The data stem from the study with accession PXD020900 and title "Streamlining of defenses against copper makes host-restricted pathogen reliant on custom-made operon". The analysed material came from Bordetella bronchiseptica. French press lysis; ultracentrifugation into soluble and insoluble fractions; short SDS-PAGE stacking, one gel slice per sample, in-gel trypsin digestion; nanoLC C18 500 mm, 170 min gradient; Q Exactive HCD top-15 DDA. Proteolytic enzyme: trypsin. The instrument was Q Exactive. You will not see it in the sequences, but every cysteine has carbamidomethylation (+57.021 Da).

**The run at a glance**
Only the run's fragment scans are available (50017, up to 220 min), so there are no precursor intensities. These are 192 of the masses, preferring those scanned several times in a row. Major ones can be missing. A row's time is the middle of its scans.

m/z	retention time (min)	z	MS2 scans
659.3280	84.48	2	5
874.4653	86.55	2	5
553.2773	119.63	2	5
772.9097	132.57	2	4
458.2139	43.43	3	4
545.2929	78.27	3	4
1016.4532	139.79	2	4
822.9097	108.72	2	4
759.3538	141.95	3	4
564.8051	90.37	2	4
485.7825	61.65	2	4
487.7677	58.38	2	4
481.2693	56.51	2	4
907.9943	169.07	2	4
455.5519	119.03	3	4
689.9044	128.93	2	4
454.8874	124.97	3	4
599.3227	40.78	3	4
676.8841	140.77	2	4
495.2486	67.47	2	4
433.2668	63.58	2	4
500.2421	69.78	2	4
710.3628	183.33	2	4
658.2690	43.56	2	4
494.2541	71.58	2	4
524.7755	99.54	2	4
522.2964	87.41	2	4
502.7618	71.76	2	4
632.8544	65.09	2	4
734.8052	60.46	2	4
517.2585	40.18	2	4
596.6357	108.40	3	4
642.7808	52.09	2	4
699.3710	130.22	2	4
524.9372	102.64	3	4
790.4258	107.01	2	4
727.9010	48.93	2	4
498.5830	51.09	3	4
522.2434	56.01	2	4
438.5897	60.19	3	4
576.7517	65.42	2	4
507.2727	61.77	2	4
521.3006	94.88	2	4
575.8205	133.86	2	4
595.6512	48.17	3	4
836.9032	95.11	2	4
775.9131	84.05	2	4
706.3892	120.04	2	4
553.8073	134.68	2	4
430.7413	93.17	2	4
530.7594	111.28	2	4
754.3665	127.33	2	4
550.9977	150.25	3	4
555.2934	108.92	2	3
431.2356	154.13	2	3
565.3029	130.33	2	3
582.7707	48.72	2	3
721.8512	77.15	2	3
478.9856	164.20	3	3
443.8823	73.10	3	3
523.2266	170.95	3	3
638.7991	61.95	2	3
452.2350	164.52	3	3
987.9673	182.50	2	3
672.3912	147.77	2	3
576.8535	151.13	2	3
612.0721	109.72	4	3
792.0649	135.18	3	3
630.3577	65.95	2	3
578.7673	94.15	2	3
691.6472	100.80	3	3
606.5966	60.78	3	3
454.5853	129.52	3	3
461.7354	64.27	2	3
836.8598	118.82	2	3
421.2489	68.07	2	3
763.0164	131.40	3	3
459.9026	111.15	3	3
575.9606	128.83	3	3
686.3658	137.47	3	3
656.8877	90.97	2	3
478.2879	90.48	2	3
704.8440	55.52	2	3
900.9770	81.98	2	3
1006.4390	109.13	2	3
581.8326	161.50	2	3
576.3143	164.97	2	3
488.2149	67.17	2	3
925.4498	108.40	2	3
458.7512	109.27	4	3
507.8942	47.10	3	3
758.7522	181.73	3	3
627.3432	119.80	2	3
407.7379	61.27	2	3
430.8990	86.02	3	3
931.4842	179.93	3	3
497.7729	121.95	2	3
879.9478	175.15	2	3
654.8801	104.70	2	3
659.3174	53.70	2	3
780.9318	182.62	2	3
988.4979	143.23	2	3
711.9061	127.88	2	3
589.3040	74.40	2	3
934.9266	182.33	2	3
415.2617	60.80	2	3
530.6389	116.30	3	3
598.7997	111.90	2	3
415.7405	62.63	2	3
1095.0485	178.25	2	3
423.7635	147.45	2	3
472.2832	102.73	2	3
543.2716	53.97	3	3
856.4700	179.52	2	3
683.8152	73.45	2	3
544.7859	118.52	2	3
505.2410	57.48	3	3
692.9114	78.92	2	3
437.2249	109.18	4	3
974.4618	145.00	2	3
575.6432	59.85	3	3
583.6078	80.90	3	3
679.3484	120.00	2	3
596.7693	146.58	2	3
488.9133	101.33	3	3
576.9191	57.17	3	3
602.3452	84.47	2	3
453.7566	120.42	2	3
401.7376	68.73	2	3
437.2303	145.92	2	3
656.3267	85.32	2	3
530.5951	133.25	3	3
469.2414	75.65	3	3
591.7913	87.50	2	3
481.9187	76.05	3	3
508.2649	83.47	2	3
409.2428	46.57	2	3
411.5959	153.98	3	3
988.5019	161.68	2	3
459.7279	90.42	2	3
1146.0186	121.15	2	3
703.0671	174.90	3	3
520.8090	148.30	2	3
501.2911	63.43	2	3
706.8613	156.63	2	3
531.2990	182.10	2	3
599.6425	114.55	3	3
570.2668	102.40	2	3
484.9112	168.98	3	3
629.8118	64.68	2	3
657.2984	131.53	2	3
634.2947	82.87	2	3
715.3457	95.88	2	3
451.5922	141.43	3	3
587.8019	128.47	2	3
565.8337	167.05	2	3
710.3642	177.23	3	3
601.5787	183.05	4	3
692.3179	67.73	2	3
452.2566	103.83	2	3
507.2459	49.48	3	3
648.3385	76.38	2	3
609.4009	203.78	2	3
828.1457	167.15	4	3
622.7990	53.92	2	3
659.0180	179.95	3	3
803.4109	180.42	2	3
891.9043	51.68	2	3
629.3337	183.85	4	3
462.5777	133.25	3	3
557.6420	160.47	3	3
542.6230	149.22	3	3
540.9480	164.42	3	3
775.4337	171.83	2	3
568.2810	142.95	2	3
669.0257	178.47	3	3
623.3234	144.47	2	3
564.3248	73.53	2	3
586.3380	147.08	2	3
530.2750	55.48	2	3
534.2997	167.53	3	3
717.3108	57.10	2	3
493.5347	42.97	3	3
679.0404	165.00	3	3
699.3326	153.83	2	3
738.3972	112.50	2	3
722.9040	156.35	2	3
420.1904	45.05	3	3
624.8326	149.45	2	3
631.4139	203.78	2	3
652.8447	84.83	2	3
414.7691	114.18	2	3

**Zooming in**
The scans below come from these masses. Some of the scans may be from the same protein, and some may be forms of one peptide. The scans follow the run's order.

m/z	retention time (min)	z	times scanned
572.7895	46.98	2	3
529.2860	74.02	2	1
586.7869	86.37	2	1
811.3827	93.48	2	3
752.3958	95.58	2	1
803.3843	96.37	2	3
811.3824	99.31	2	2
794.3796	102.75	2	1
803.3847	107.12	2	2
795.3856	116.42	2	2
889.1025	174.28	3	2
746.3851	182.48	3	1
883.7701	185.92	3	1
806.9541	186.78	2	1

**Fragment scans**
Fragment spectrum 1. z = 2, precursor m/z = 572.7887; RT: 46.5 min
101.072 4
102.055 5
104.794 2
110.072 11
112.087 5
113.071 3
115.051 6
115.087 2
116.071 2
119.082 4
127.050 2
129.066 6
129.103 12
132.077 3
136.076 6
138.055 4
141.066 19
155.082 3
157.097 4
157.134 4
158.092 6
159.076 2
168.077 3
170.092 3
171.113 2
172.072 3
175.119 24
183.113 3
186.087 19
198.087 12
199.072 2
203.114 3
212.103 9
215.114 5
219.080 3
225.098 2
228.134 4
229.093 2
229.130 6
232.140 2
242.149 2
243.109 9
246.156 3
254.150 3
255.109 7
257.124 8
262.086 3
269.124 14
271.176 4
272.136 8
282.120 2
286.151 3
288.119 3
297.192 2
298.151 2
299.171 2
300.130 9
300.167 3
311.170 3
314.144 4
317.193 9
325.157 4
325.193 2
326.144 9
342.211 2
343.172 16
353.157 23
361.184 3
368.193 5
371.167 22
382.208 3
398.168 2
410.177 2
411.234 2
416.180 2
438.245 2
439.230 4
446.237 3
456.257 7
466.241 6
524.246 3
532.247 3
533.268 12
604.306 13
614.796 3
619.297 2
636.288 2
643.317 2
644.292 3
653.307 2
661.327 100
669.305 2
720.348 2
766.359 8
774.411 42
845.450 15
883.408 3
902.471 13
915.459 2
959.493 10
Identified fragments:
y_1: 175.119
y_2: 246.156
y_3: 317.193
y_4: 446.237
y_5: 533.268
y_6: 604.306
y_7: 661.327
y_8: 774.411
y_9: 845.450
y_10: 902.471
y_11: 959.493
b_2: 115.051
b_3: 186.087
b_4: 243.109
b_5: 300.130
b_6: 371.167
y_2-NH3: 229.130
y_3-NH3: 300.167
y_7-H2O: 643.317
b_3-H2O: 168.077
b_4-H2O: 225.098
b_5-H2O: 282.120
b_6-H2O: 353.157
b_7-H2O: 466.241
a_3: 158.092
a_4: 215.114
a_5: 272.136
a_6: 343.172
int GA-CO: 101.072
int GA: 129.066
int AS-H2O: 141.066
int AS: 159.076
int IG: 171.113
int GAI: 242.149
int AGGA: 257.124
int ASE: 288.119
int GGAI: 299.171
imm(E): 102.055
imm(R-NH3): 112.087
Putative peptide: GGAGGAIGASEAAR [confident, 99%]

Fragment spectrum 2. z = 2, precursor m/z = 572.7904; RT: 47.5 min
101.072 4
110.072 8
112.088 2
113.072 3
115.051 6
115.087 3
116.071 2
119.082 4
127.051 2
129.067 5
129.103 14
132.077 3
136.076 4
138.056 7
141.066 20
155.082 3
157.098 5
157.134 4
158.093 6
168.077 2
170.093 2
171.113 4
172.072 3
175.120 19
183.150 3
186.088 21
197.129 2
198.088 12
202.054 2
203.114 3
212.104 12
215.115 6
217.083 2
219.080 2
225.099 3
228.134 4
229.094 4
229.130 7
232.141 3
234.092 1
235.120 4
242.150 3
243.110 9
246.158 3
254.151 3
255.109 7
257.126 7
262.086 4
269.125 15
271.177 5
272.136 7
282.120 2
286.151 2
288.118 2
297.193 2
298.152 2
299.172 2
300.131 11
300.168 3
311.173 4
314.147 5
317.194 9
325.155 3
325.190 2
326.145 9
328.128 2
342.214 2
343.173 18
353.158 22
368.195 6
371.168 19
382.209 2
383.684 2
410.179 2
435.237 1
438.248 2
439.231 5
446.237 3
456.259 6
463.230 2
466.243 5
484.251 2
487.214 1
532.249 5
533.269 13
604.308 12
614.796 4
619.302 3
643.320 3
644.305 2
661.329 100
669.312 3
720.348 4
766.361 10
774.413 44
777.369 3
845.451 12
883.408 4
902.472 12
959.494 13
The same precursor as scan 1. Shared peaks include scan 1's y_4, y_5, y_6, y_7, y_8, y_9, y_10 and y_11.
Identified fragments:
y_1: 175.120
y_2: 246.158
y_3: 317.194
y_4: 446.237
y_5: 533.269
y_6: 604.308
y_7: 661.329
y_8: 774.413
y_9: 845.451
y_10: 902.472
y_11: 959.494
b_2: 115.051
b_3: 186.088
b_4: 243.110
b_5: 300.131
b_6: 371.168
b_7: 484.251
y_2-NH3: 229.130
y_3-NH3: 300.168
y_7-H2O: 643.320
y_7-NH3: 644.305
b_3-H2O: 168.077
b_4-H2O: 225.099
b_5-H2O: 282.120
b_6-H2O: 353.158
b_7-H2O: 466.243
a_3: 158.093
a_4: 215.115
a_5: 272.136
a_6: 343.173
a_7: 456.259
int GA-CO: 101.072
int GA: 129.067
int IG: 171.113
int SE: 217.083
int GAI: 242.150
int AGGA: 257.126
int ASE: 288.118
int GGAI: 299.172
imm(R-NH3): 112.088
Putative peptide: GGAGGAIGASEAAR [confident, 99%]

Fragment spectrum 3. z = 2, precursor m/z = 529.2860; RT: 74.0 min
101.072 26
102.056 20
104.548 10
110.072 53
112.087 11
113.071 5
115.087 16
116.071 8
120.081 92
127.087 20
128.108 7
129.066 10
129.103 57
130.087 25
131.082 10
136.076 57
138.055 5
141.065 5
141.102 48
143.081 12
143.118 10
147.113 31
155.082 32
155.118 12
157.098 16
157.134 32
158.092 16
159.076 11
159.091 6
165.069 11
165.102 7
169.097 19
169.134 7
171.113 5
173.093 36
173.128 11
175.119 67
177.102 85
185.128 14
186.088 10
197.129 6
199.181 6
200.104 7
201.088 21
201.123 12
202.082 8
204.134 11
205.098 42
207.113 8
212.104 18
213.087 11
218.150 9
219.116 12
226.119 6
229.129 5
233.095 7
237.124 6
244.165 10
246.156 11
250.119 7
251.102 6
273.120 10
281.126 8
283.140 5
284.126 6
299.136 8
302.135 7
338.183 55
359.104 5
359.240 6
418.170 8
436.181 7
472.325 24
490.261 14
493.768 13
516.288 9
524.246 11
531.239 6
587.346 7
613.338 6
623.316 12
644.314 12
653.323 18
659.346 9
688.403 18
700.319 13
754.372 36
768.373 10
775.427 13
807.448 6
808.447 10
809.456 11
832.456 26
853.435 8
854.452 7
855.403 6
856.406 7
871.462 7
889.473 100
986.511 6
Identified fragments:
y_1: 175.119
y_2: 246.156
y_3: 359.240
y_4: 472.325
y_5: 587.346
y_6: 688.403
y_7: 775.427
y_8: 832.456
y_9: 889.473
y_10++: 493.768
b_2: 169.097
b_3: 226.119
b_4: 283.140
y_1-NH3: 158.092
y_2-NH3: 229.129
y_9-H2O: 871.462
a_2: 141.102
int GGS: 202.082
int PGG: 212.104
int PGGS: 299.136
imm(R-NH3): 112.087
Putative peptide: APGGSTDIIAR [confident, 99%]

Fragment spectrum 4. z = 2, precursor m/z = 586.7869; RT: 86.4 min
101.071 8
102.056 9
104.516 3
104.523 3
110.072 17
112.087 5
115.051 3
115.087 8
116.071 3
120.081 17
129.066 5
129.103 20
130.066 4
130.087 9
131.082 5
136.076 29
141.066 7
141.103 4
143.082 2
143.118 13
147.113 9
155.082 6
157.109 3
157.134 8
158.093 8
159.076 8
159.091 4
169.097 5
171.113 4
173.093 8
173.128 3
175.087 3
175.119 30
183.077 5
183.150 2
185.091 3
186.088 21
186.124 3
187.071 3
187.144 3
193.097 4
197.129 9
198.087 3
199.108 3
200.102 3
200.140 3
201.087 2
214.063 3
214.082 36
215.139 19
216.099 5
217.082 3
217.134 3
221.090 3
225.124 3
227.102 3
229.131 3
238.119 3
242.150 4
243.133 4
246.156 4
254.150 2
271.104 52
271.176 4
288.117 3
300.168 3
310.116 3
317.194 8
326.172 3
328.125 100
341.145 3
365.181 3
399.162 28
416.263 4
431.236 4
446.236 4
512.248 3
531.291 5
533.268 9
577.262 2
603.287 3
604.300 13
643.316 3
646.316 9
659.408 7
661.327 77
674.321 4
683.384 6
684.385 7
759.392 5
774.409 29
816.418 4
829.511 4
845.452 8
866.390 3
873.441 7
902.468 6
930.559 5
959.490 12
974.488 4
Against scan 2, the neutral mass is about 27.99 Da heavier. The peaks in common include scan 2's y_4, y_5, y_6, y_7, y_8, y_9, y_10 and y_11. Shifted by that mass: that scan's b_3 to 214.082, b_4 to 271.104, b_5 to 328.125, b_6 to 399.162, b_7 to 512.248.
Identified fragments:
y_1: 175.119
y_2: 246.156
y_3: 317.194
y_4: 446.236
y_5: 533.268
y_6: 604.300
y_7: 661.327
y_8: 774.409
y_9: 845.452
y_10: 902.468
y_11: 959.490
b_3: 214.082
b_4: 271.104
b_5: 328.125
b_6: 399.162
b_7: 512.248
y_1-H2O: 157.109
y_1-NH3: 158.093
y_2-NH3: 229.131
y_3-NH3: 300.168
y_7-H2O: 643.316
b_5-H2O: 310.116
a_2: 115.051
a_3: 186.088
int GA-CO: 101.071
int AA-CO: 115.087
int GA: 129.066
int AS-CO: 131.082
int AS-H2O: 141.066
int AA: 143.082
int IG-CO: 143.118
int AS: 159.076
int IG: 171.113
int EA-CO: 173.093
int EA-H2O: 183.077
int GAS-H2O: 198.087
int EA: 201.087
int GAS: 216.099
int SE: 217.082
int GAI: 242.150
int ASE: 288.117
imm(E): 102.056
imm(R-NH3): 112.087
Putative peptide: [+27.9949]-GGAGGAIGASEAAR [fairly confident, 90%]

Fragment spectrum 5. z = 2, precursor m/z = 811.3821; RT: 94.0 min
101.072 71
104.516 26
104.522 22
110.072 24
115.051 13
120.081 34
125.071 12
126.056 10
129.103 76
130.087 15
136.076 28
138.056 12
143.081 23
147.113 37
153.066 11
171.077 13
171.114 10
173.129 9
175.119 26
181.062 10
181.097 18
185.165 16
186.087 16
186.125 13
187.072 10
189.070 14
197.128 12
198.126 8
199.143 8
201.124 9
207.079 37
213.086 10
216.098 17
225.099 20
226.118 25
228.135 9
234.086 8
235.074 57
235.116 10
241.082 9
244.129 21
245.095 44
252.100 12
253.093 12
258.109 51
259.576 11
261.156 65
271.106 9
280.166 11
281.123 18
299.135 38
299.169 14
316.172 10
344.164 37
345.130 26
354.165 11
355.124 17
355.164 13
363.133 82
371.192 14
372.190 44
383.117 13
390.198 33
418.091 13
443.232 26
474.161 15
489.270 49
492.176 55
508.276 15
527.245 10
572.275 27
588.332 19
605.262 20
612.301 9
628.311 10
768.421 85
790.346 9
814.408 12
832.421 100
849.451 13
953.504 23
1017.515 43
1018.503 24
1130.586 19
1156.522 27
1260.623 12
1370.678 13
Identified fragments:
y_1: 147.113
y_2: 261.156
y_3: 390.198
y_4: 489.270
y_5: 588.332
y_7: 832.421
y_9: 1017.515
y_10: 1130.586
b_2: 235.074
b_3: 363.133
b_4: 492.176
b_5: 605.262
b_7: 790.346
y_1-H2O: 129.103
y_1-NH3: 130.087
y_2-NH3: 244.129
y_3-H2O: 372.190
y_7-CH4SO: 768.421
y_7-H2O: 814.408
y_9-CH4SO: 953.504
y_12-NH3: 1370.678
b_2-CH4SO: 171.077
b_3-CH4SO: 299.135
b_4-H2O: 474.161
a_2: 207.079
int LGQ: 299.169
int PM[+15.9949]V: 344.164
int QEL: 371.192
int PM[+15.9949]VV: 443.232
int PM[+15.9949]VVE: 572.275
imm(Q): 101.072
Putative peptide: M[+15.9949]SQELGQPM[+15.9949]VVENK [confident, 99%]

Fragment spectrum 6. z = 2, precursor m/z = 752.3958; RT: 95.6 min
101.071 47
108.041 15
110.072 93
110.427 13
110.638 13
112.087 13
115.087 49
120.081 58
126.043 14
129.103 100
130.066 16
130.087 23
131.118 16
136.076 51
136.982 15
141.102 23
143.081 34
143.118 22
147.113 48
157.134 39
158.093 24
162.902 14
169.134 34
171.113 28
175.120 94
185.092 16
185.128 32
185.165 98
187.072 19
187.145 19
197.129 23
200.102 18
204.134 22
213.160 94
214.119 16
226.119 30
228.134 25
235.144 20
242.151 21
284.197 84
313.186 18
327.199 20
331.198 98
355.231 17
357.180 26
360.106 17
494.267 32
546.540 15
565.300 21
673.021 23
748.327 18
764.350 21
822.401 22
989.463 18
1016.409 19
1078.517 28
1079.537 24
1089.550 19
Identified fragments:
y_1: 147.113
y_3: 331.198
y_5: 565.300
y_8: 822.401
y_11: 1078.517
b_2: 213.160
b_3: 284.197
b_4: 355.231
y_1-H2O: 129.103
y_1-NH3: 130.087
y_3-H2O: 313.186
a_2: 185.165
int AAG: 200.102
int AAA: 214.119
int VAA: 242.151
imm(Q): 101.071
imm(Y): 136.076
Putative peptide: LVAAAGAQAADAYPSK [confident, 99%]

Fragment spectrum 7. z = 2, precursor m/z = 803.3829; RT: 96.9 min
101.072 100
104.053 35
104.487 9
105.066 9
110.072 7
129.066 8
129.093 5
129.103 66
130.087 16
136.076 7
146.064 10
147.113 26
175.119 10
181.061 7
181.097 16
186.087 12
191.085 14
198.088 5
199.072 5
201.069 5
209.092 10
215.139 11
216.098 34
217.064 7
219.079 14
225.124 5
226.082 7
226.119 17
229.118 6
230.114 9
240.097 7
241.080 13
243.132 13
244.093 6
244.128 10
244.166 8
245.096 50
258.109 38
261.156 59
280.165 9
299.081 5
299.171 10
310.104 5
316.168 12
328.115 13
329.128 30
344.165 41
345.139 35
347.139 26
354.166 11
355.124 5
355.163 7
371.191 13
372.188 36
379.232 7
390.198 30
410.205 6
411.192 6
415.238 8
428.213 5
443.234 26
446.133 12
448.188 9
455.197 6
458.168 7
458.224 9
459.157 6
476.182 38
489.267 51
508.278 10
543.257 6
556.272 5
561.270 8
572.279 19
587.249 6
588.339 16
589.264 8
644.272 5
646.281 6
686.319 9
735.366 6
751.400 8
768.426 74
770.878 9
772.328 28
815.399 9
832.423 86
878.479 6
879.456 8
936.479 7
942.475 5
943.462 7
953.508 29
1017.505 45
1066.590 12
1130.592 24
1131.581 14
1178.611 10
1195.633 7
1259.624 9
Compared with scan 5, this peptide measures about 16.00 Da lighter. Shared peaks include that scan's y_1, y_2, y_3, y_4, y_5, y_7, y_9 and y_10. Moved by the same mass: that scan's b_2 to 219.079, b_3 to 347.139, b_4 to 476.182, b_5 to 589.264.
Identified fragments:
y_1: 147.113
y_2: 261.156
y_3: 390.198
y_4: 489.267
y_5: 588.339
y_6: 735.366
y_7: 832.423
y_9: 1017.505
y_10: 1130.592
y_11: 1259.624
b_2: 219.079
b_3: 347.139
b_4: 476.182
b_5: 589.264
b_6: 646.281
y_1-H2O: 129.103
y_1-NH3: 130.087
y_2-NH3: 244.128
y_3-H2O: 372.188
y_7-CH4SO: 768.426
y_7-NH3: 815.399
y_8-H2O: 942.475
y_8-NH3: 943.462
y_9-CH4SO: 953.508
y_10-CH4SO: 1066.590
y_11-CH4SO: 1195.633
b_2-H2O: 201.069
b_3-H2O: 329.128
b_4-H2O: 458.168
b_4-NH3: 459.157
a_2: 191.085
a_4: 448.188
a_5: 561.270
int LGQ: 299.171
int PM[+15.9949]V: 344.165
int SQE: 345.139
int QEL: 371.191
int QELG: 428.213
int PM[+15.9949]VV: 443.234
int SQEL: 458.224
int PM[+15.9949]VVE: 572.279
int PM[+15.9949]VVEN: 686.319
imm(Q): 101.072
imm(M): 104.053
Putative peptide: MSQELGQPM[+15.9949]VVENK [confident, 99%]

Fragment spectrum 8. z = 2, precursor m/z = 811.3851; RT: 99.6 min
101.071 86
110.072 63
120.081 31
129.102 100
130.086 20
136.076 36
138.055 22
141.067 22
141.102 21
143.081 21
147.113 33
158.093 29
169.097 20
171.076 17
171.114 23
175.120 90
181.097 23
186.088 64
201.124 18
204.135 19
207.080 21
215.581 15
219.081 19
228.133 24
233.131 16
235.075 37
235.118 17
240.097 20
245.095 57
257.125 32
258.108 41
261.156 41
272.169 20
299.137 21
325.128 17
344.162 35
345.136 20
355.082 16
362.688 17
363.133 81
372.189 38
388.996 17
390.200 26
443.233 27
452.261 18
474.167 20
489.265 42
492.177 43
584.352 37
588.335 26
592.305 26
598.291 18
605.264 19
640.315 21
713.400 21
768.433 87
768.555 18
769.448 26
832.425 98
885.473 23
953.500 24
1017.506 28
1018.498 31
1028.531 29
The same precursor as scan 5, but 6 min later. Shared peaks include that scan's b_5, y_1, y_2, y_3, y_4, y_5, y_7 and y_9.
Identified fragments:
y_1: 147.113
y_2: 261.156
y_3: 390.200
y_4: 489.265
y_5: 588.335
y_7: 832.425
y_9: 1017.506
b_2: 235.075
b_3: 363.133
b_4: 492.177
b_5: 605.264
y_1-H2O: 129.102
y_1-NH3: 130.086
y_3-H2O: 372.189
b_2-CH4SO: 171.076
b_3-CH4SO: 299.137
b_4-H2O: 474.167
a_2: 207.080
int PM[+15.9949]V: 344.162
int PM[+15.9949]VV: 443.233
imm(Q): 101.071
Putative peptide: M[+15.9949]SQELGQPM[+15.9949]VVENK [confident, 99%]

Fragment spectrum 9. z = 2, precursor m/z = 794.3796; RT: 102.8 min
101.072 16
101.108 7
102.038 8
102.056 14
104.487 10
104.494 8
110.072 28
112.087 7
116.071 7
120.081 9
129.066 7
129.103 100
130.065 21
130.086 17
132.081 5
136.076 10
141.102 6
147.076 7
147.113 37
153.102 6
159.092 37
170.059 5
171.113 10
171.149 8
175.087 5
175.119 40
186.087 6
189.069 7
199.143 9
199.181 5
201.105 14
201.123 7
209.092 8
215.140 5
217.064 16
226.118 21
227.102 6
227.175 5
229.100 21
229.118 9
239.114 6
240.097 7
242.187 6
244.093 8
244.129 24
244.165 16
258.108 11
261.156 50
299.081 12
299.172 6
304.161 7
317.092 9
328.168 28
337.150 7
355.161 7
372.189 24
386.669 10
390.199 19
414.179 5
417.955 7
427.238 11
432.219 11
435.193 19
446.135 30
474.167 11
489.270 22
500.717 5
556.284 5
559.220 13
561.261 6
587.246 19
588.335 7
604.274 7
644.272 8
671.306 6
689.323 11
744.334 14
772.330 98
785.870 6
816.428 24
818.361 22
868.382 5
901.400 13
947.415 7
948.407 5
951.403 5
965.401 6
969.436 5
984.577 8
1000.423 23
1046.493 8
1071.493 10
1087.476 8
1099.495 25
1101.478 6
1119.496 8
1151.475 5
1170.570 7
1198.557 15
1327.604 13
Identified fragments:
y_1: 147.113
y_2: 261.156
y_3: 390.199
y_4: 489.270
y_5: 588.335
y_7: 816.428
b_2: 217.064
b_4: 474.167
b_5: 587.246
b_6: 644.272
b_7: 772.330
b_9: 1000.423
b_10: 1099.495
b_11: 1198.557
b_12: 1327.604
y_1-H2O: 129.103
y_1-NH3: 130.086
y_2-NH3: 244.129
y_3-H2O: 372.189
a_2: 189.069
a_7: 744.334
a_10: 1071.493
a_11: 1170.570
prec-NH3++: 785.870
int LGQ: 299.172
int PMV: 328.168
int GQPM: 414.179
int PMVV: 427.238
int PMVVE: 556.284
imm(Q): 101.072
imm(K): 101.108
imm(E): 102.056
Putative peptide: M[+15.9949]S[-18.0106]QELGQPMVVENK [tentative, 45%]; M[+15.9949]SQE[-18.0106]LGQPMVVENK [tentative, 45%]

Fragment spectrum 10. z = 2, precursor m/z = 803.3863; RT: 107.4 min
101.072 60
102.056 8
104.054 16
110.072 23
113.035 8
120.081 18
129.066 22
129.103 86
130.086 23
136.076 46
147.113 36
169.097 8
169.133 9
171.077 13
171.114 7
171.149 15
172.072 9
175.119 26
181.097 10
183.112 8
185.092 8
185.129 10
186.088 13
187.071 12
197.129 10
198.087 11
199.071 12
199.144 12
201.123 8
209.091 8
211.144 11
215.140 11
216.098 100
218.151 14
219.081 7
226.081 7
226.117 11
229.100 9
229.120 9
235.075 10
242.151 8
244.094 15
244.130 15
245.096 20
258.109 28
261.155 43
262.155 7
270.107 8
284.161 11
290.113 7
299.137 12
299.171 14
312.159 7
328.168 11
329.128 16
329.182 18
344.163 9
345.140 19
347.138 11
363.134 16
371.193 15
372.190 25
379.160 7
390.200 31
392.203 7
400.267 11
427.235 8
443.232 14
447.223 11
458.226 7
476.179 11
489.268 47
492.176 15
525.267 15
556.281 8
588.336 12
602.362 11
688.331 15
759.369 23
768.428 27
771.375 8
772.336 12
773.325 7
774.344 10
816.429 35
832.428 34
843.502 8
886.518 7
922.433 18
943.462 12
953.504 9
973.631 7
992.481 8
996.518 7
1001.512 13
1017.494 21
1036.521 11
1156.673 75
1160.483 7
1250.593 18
The same precursor as scan 7, but 11 min later. Shared peaks include that scan's b_4, y_1, y_2, y_3, y_4, y_5, y_7 and y_9.
Identified fragments:
y_1: 147.113
y_2: 261.155
y_3: 390.200
y_4: 489.268
y_5: 588.336
y_7: 832.428
y_9: 1017.494
b_2: 219.081
b_3: 347.138
b_4: 476.179
b_7: 774.344
y_1-H2O: 129.103
y_1-NH3: 130.086
y_2-NH3: 244.130
y_3-H2O: 372.190
y_7-CH4SO: 768.428
y_8-NH3: 943.462
y_9-CH4SO: 953.504
b_3-H2O: 329.128
int LGQ: 299.171
int PM[+15.9949]V: 344.163
int SQE: 345.140
int QEL: 371.193
int PM[+15.9949]VV: 443.232
int SQEL: 458.226
imm(Q): 101.072
imm(E): 102.056
imm(M): 104.054
Putative peptide: MSQELGQPM[+15.9949]VVENK [fairly confident, 90%]; M[+15.9949]SQELGQPMVVENK [doubtful, 5%]

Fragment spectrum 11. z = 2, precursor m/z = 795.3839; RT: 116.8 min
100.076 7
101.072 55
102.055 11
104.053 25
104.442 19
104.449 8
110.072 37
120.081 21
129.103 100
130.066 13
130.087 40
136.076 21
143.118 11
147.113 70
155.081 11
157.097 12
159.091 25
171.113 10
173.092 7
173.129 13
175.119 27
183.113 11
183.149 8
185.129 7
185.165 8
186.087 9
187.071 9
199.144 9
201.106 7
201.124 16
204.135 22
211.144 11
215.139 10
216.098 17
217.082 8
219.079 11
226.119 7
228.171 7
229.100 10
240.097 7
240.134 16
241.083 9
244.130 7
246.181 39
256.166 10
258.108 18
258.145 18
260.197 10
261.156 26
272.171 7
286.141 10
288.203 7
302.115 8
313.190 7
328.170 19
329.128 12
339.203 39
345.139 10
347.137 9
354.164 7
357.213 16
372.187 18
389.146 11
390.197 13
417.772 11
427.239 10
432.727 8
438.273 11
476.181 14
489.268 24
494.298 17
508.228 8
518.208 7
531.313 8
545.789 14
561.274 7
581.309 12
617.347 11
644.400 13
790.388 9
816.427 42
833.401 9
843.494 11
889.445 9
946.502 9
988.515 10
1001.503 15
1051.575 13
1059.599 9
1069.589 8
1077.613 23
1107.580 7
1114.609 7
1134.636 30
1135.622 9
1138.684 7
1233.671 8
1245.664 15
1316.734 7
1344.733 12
Compared with scan 7, this peptide measures about 16.00 Da lighter. The peaks in common include scan 7's b_2, b_3, b_4, y_1, y_2, y_3 and y_4. Shifted by that mass: that scan's y_7 to 816.427, y_9 to 1001.503, y_10 to 1114.609.
Identified fragments:
y_1: 147.113
y_2: 261.156
y_3: 390.197
y_4: 489.268
y_7: 816.427
y_9: 1001.503
y_10: 1114.609
b_2: 219.079
b_3: 347.137
b_4: 476.181
y_1-H2O: 129.103
y_1-NH3: 130.087
y_2-NH3: 244.130
y_3-H2O: 372.187
b_3-H2O: 329.128
int PMV: 328.170
int SQE: 345.139
int PMVV: 427.239
imm(Q): 101.072
imm(E): 102.055
imm(M): 104.053
Putative peptide: MSQELGQPMVVENK [confident, 99%]
Likely also present: VGVTVGPHAQIGEVVK/2 at m/z 795.45, with b_2 157.097, y_2 246.181, b_3 256.166, b_4 357.213, y_5 531.313, y_6 644.400, y_8 843.494, b_11 1059.599, b_13 1245.664, b_14 1344.733

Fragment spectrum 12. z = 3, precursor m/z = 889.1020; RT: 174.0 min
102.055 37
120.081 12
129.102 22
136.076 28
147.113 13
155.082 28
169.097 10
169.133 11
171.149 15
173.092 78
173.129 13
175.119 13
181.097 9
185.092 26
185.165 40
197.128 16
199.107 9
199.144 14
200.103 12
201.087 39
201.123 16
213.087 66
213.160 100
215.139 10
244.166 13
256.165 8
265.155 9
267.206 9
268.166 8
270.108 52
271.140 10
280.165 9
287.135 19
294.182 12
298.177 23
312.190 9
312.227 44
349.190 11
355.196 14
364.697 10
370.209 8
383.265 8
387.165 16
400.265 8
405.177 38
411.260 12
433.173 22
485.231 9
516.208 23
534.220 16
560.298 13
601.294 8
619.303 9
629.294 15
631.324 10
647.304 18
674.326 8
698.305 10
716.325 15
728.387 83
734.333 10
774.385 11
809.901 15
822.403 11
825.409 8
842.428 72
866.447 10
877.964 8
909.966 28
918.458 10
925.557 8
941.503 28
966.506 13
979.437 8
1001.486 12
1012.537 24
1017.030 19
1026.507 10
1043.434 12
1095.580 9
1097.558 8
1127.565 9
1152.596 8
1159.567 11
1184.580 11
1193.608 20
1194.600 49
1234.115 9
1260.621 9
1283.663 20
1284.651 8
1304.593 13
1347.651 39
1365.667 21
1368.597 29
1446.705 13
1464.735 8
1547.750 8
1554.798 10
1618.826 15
Identified fragments:
y_1: 147.113
y_2: 244.166
y_3: 400.265
y_4: 560.298
y_6: 728.387
y_6++: 364.697
y_7: 842.428
y_8: 941.503
y_9: 1012.537
y_10: 1159.567
y_11: 1260.621
y_12: 1347.651
y_12++: 674.326
y_13: 1446.705
y_14: 1547.750
y_14++: 774.385
y_15: 1618.826
y_15++: 809.901
y_16++: 866.447
y_17++: 909.966
y_18++: 966.506
y_19++: 1017.030
y_22++: 1184.580
b_2: 201.087
y_1-H2O: 129.102
y_7-NH3: 825.409
y_10-CH4SO: 1095.580
y_15-CH4SO: 1554.798
y_17-CH4SO++: 877.964
a_2: 173.092
int PDG: 270.108
int PDGY: 433.173
int PACR: 485.231
int PDGYT: 534.220
int PDGYTL: 647.304
imm(E): 102.055
imm(Y): 136.076
Putative peptide: AEPDGYTLSIATVSTM[+15.9949]AVNPACRPK [confident, 99%]
Likely also present: VPTLPDLPTM[+15.9949]DESGYK/2 at m/z 889.93, with b_2 197.128, b_3 298.177, b_4 411.260, y_9 1043.434, y_12 1368.597

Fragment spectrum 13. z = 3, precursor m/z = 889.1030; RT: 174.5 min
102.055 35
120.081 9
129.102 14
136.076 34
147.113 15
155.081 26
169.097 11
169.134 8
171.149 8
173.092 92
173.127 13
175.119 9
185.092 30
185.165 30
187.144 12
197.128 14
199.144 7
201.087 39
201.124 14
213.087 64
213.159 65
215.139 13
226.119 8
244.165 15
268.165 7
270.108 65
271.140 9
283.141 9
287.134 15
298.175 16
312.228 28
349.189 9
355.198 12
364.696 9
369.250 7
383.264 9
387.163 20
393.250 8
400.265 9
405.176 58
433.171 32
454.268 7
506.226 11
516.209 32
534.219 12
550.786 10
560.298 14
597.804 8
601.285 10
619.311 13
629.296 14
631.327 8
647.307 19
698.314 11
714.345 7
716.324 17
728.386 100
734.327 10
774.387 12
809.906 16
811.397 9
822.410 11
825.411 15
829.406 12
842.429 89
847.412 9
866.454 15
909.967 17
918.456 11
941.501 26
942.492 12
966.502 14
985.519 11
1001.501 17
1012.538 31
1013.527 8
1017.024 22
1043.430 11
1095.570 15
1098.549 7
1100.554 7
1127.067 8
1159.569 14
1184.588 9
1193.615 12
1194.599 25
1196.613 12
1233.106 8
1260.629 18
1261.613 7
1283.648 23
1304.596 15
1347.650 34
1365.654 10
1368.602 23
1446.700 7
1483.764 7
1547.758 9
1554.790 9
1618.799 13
Same precursor as scan 12. Recurring here: scan 12's y_14++, y_15, y_15++, y_16++, y_17++, y_18++, y_19++ and y_22++.
Identified fragments:
y_1: 147.113
y_2: 244.165
y_3: 400.265
y_4: 560.298
y_5: 631.327
y_6: 728.386
y_6++: 364.696
y_7: 842.429
y_8: 941.501
y_9: 1012.538
y_10: 1159.569
y_11: 1260.629
y_12: 1347.650
y_13: 1446.700
y_14: 1547.758
y_14++: 774.387
y_15: 1618.799
y_15++: 809.906
y_16++: 866.454
y_17++: 909.967
y_18++: 966.502
y_19++: 1017.024
y_20++: 1098.549
y_21++: 1127.067
y_22++: 1184.588
y_23++: 1233.106
y_23+++: 822.410
b_2: 201.087
y_1-H2O: 129.102
y_7-NH3: 825.411
y_10-CH4SO: 1095.570
y_11-CH4SO: 1196.613
y_12-CH4SO: 1283.648
y_14-CH4SO: 1483.764
a_2: 173.092
int PDG: 270.108
int NPA: 283.141
int PDGY: 433.171
int PDGYT: 534.219
int PDGYTL: 647.307
imm(E): 102.055
imm(Y): 136.076
Putative peptide: AEPDGYTLSIATVSTM[+15.9949]AVNPACRPK [confident, 99%]

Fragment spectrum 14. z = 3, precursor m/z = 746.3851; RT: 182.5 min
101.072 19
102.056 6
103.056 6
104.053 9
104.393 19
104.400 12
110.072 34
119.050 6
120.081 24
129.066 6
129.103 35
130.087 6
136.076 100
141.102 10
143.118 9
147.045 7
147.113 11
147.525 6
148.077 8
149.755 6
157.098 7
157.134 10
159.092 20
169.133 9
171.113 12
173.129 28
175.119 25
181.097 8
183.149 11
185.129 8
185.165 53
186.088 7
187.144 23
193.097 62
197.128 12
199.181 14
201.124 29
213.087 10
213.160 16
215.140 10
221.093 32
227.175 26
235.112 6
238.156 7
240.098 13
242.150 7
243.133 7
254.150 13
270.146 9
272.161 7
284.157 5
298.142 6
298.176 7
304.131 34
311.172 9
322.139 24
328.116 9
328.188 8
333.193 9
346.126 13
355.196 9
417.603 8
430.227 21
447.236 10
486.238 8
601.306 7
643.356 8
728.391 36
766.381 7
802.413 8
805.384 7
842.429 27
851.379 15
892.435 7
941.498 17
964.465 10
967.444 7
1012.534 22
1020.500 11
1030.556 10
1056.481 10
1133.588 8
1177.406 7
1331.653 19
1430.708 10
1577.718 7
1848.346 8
Compared with scan 12, the neutral mass is about 428.15 Da lighter. The peaks in common include scan 12's y_1, y_6, y_7, y_8 and y_9.
Identified fragments:
y_1: 147.113
y_6: 728.391
y_7: 842.429
y_8: 941.498
y_9: 1012.534
y_12: 1331.653
y_13: 1430.708
y_14++: 766.381
b_2: 221.093
b_3: 322.139
y_1-H2O: 129.103
y_1-NH3: 130.087
b_3-H2O: 304.131
a_2: 193.097
int SIA-H2O: 254.150
int SIA: 272.161
int VNP: 311.172
imm(M): 104.053
imm(Y): 136.076
Putative peptide: GYTLSIATVSTMAVNPACRPK [confident, 99%]

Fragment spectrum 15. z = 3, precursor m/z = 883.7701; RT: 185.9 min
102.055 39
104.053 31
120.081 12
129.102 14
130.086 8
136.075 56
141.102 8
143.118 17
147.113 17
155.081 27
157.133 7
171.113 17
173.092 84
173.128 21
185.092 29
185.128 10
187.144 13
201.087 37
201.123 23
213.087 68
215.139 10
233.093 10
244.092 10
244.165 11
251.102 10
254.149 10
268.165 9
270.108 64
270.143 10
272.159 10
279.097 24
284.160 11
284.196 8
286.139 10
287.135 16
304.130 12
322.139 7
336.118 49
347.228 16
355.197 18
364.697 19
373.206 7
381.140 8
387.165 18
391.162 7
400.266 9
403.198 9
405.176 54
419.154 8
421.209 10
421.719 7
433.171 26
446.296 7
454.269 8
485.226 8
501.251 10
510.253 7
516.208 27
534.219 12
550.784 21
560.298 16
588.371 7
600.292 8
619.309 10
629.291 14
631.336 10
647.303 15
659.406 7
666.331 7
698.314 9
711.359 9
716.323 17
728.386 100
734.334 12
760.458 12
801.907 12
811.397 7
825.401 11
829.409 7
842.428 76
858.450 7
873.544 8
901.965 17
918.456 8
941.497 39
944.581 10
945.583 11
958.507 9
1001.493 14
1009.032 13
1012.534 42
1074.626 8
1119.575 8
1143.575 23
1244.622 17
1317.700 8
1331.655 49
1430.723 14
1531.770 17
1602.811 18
Against scan 12, the neutral mass is about 16.00 Da lighter. Recurring here: scan 12's y_2, y_3, y_4, y_6, y_6++, y_7, y_8 and y_9. Shifted by that mass, divided by the ion's charge: scan 12's y_10 to 1143.575, y_11 to 1244.622, y_12 to 1331.655, y_12++ to 666.331, y_13 to 1430.723.
Identified fragments:
y_1: 147.113
y_2: 244.165
y_3: 400.266
y_4: 560.298
y_5: 631.336
y_6: 728.386
y_6++: 364.697
y_7: 842.428
y_7++: 421.719
y_8: 941.497
y_9: 1012.534
y_10: 1143.575
y_11: 1244.622
y_12: 1331.655
y_12++: 666.331
y_13: 1430.723
y_14: 1531.770
y_15: 1602.811
y_15++: 801.907
y_16++: 858.450
y_17++: 901.965
y_18++: 958.507
y_19++: 1009.032
b_2: 201.087
y_1-H2O: 129.102
y_1-NH3: 130.086
y_6-NH3: 711.359
y_7-NH3: 825.401
a_2: 173.092
a_3: 270.143
int AV-CO: 143.118
int IA-CO: 157.133
int AV: 171.113
int LS-CO: 173.128
int PD-CO: 185.092
int IA: 185.128
int TL-CO: 187.144
int LS: 201.123
int PD: 213.087
int TL: 215.139
int TM: 233.093
int SIA-H2O: 254.149
int PDG: 270.108
int SIA: 272.159
int TMA: 304.130
int GYT: 322.139
int DGY: 336.118
int SIAT: 373.206
int STMA: 391.162
int TMAV: 403.198
int PDGY: 433.171
int PACR: 485.226
int PDGYT: 534.219
int PDGYTL: 647.303
imm(E): 102.055
imm(M): 104.053
imm(Y): 136.075
Putative peptide: AEPDGYTLSIATVSTMAVNPACRPK [confident, 99%]

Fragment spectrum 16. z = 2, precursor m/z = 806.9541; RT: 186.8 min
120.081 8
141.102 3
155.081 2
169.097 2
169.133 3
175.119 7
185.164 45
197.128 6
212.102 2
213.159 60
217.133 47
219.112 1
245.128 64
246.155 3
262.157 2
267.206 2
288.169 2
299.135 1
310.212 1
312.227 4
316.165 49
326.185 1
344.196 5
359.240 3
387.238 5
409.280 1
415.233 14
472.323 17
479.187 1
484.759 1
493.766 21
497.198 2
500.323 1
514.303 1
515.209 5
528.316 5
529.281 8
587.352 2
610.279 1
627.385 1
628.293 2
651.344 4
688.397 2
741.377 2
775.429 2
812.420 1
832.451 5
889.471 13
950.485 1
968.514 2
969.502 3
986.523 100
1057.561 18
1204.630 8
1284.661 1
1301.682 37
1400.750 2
Relative to scan 3, this peptide measures about 555.34 Da heavier. Recurring here: scan 3's y_3, y_4, y_5, y_6, y_7, y_8, y_9 and y_10++.
Identified fragments:
y_1: 175.119
y_2: 246.155
y_3: 359.240
y_4: 472.323
y_5: 587.352
y_6: 688.397
y_7: 775.429
y_8: 832.451
y_9: 889.471
y_10: 986.523
y_10++: 493.766
y_11: 1057.561
y_11++: 529.281
y_12: 1204.630
y_13: 1301.682
y_13++: 651.344
y_14: 1400.750
b_2: 213.159
b_3: 312.227
b_4: 409.280
b_6: 627.385
y_10-H2O: 968.514
y_10-NH3: 969.502
y_10-H2O++: 484.759
y_13-NH3: 1284.661
a_2: 185.164
int AP-CO: 141.102
int PG: 155.081
int AP: 169.097
int VP-CO: 169.133
int VP: 197.128
int PGG: 212.102
int PF-CO: 217.133
int FA: 219.112
int PF: 245.128
int PGGS: 299.135
int IVP: 310.212
int PFA: 316.165
int VPF: 344.196
int VPFA: 415.233
int PGGSTD: 515.209
imm(F): 120.081
Putative peptide: VIVPFAPGGSTDIIAR [confident, 99%]

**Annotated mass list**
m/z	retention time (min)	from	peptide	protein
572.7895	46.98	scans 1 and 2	GGAGGAIGASEAAR	Tripartite tricarboxylate transporter family receptor (A0ABR4RAC9)
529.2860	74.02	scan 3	APGGSTDIIAR	Tripartite tricarboxylate transporter family receptor (A0ABR4RAC9)
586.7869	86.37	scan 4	[+27.9949]-GGAGGAIGASEAAR	Tripartite tricarboxylate transporter family receptor (A0ABR4RAC9)
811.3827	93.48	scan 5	M[+15.9949]SQELGQPM[+15.9949]VVENK	Tripartite tricarboxylate transporter family receptor (A0ABR4RAC9)
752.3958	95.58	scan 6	LVAAAGAQAADAYPSK	Tripartite tricarboxylate transporter family receptor (A0ABR4RAC9)
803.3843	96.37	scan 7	MSQELGQPM[+15.9949]VVENK	Tripartite tricarboxylate transporter family receptor (A0ABR4RAC9)
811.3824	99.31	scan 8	M[+15.9949]SQELGQPM[+15.9949]VVENK	Tripartite tricarboxylate transporter family receptor (A0ABR4RAC9)
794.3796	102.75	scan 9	M[+15.9949]S[-18.0106]QELGQPMVVENK (site uncertain)	Tripartite tricarboxylate transporter family receptor (A0ABR4RAC9)
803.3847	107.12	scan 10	MSQELGQPM[+15.9949]VVENK (site uncertain)	Tripartite tricarboxylate transporter family receptor (A0ABR4RAC9)
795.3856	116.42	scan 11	MSQELGQPMVVENK	Tripartite tricarboxylate transporter family receptor (A0ABR4RAC9)
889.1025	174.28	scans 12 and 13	AEPDGYTLSIATVSTM[+15.9949]AVNPACRPK	Tripartite tricarboxylate transporter family receptor (A0ABR4RAC9)
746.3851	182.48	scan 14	GYTLSIATVSTMAVNPACRPK	Tripartite tricarboxylate transporter family receptor (A0ABR4RAC9)
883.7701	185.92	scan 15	AEPDGYTLSIATVSTMAVNPACRPK	Tripartite tricarboxylate transporter family receptor (A0ABR4RAC9)
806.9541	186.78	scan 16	VIVPFAPGGSTDIIAR	Tripartite tricarboxylate transporter family receptor (A0ABR4RAC9)

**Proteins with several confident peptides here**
- Scans 1, 2, 3, 4, 5, 6, 7, 8, 9, 10, 11, 12, 13, 14, 15 and 16: 7 peptides of Tripartite tricarboxylate transporter family receptor (L490_3873, A0ABR4RAC9). These scans cover residues 17-32, 36-51 and 57-109 of its 327 residues.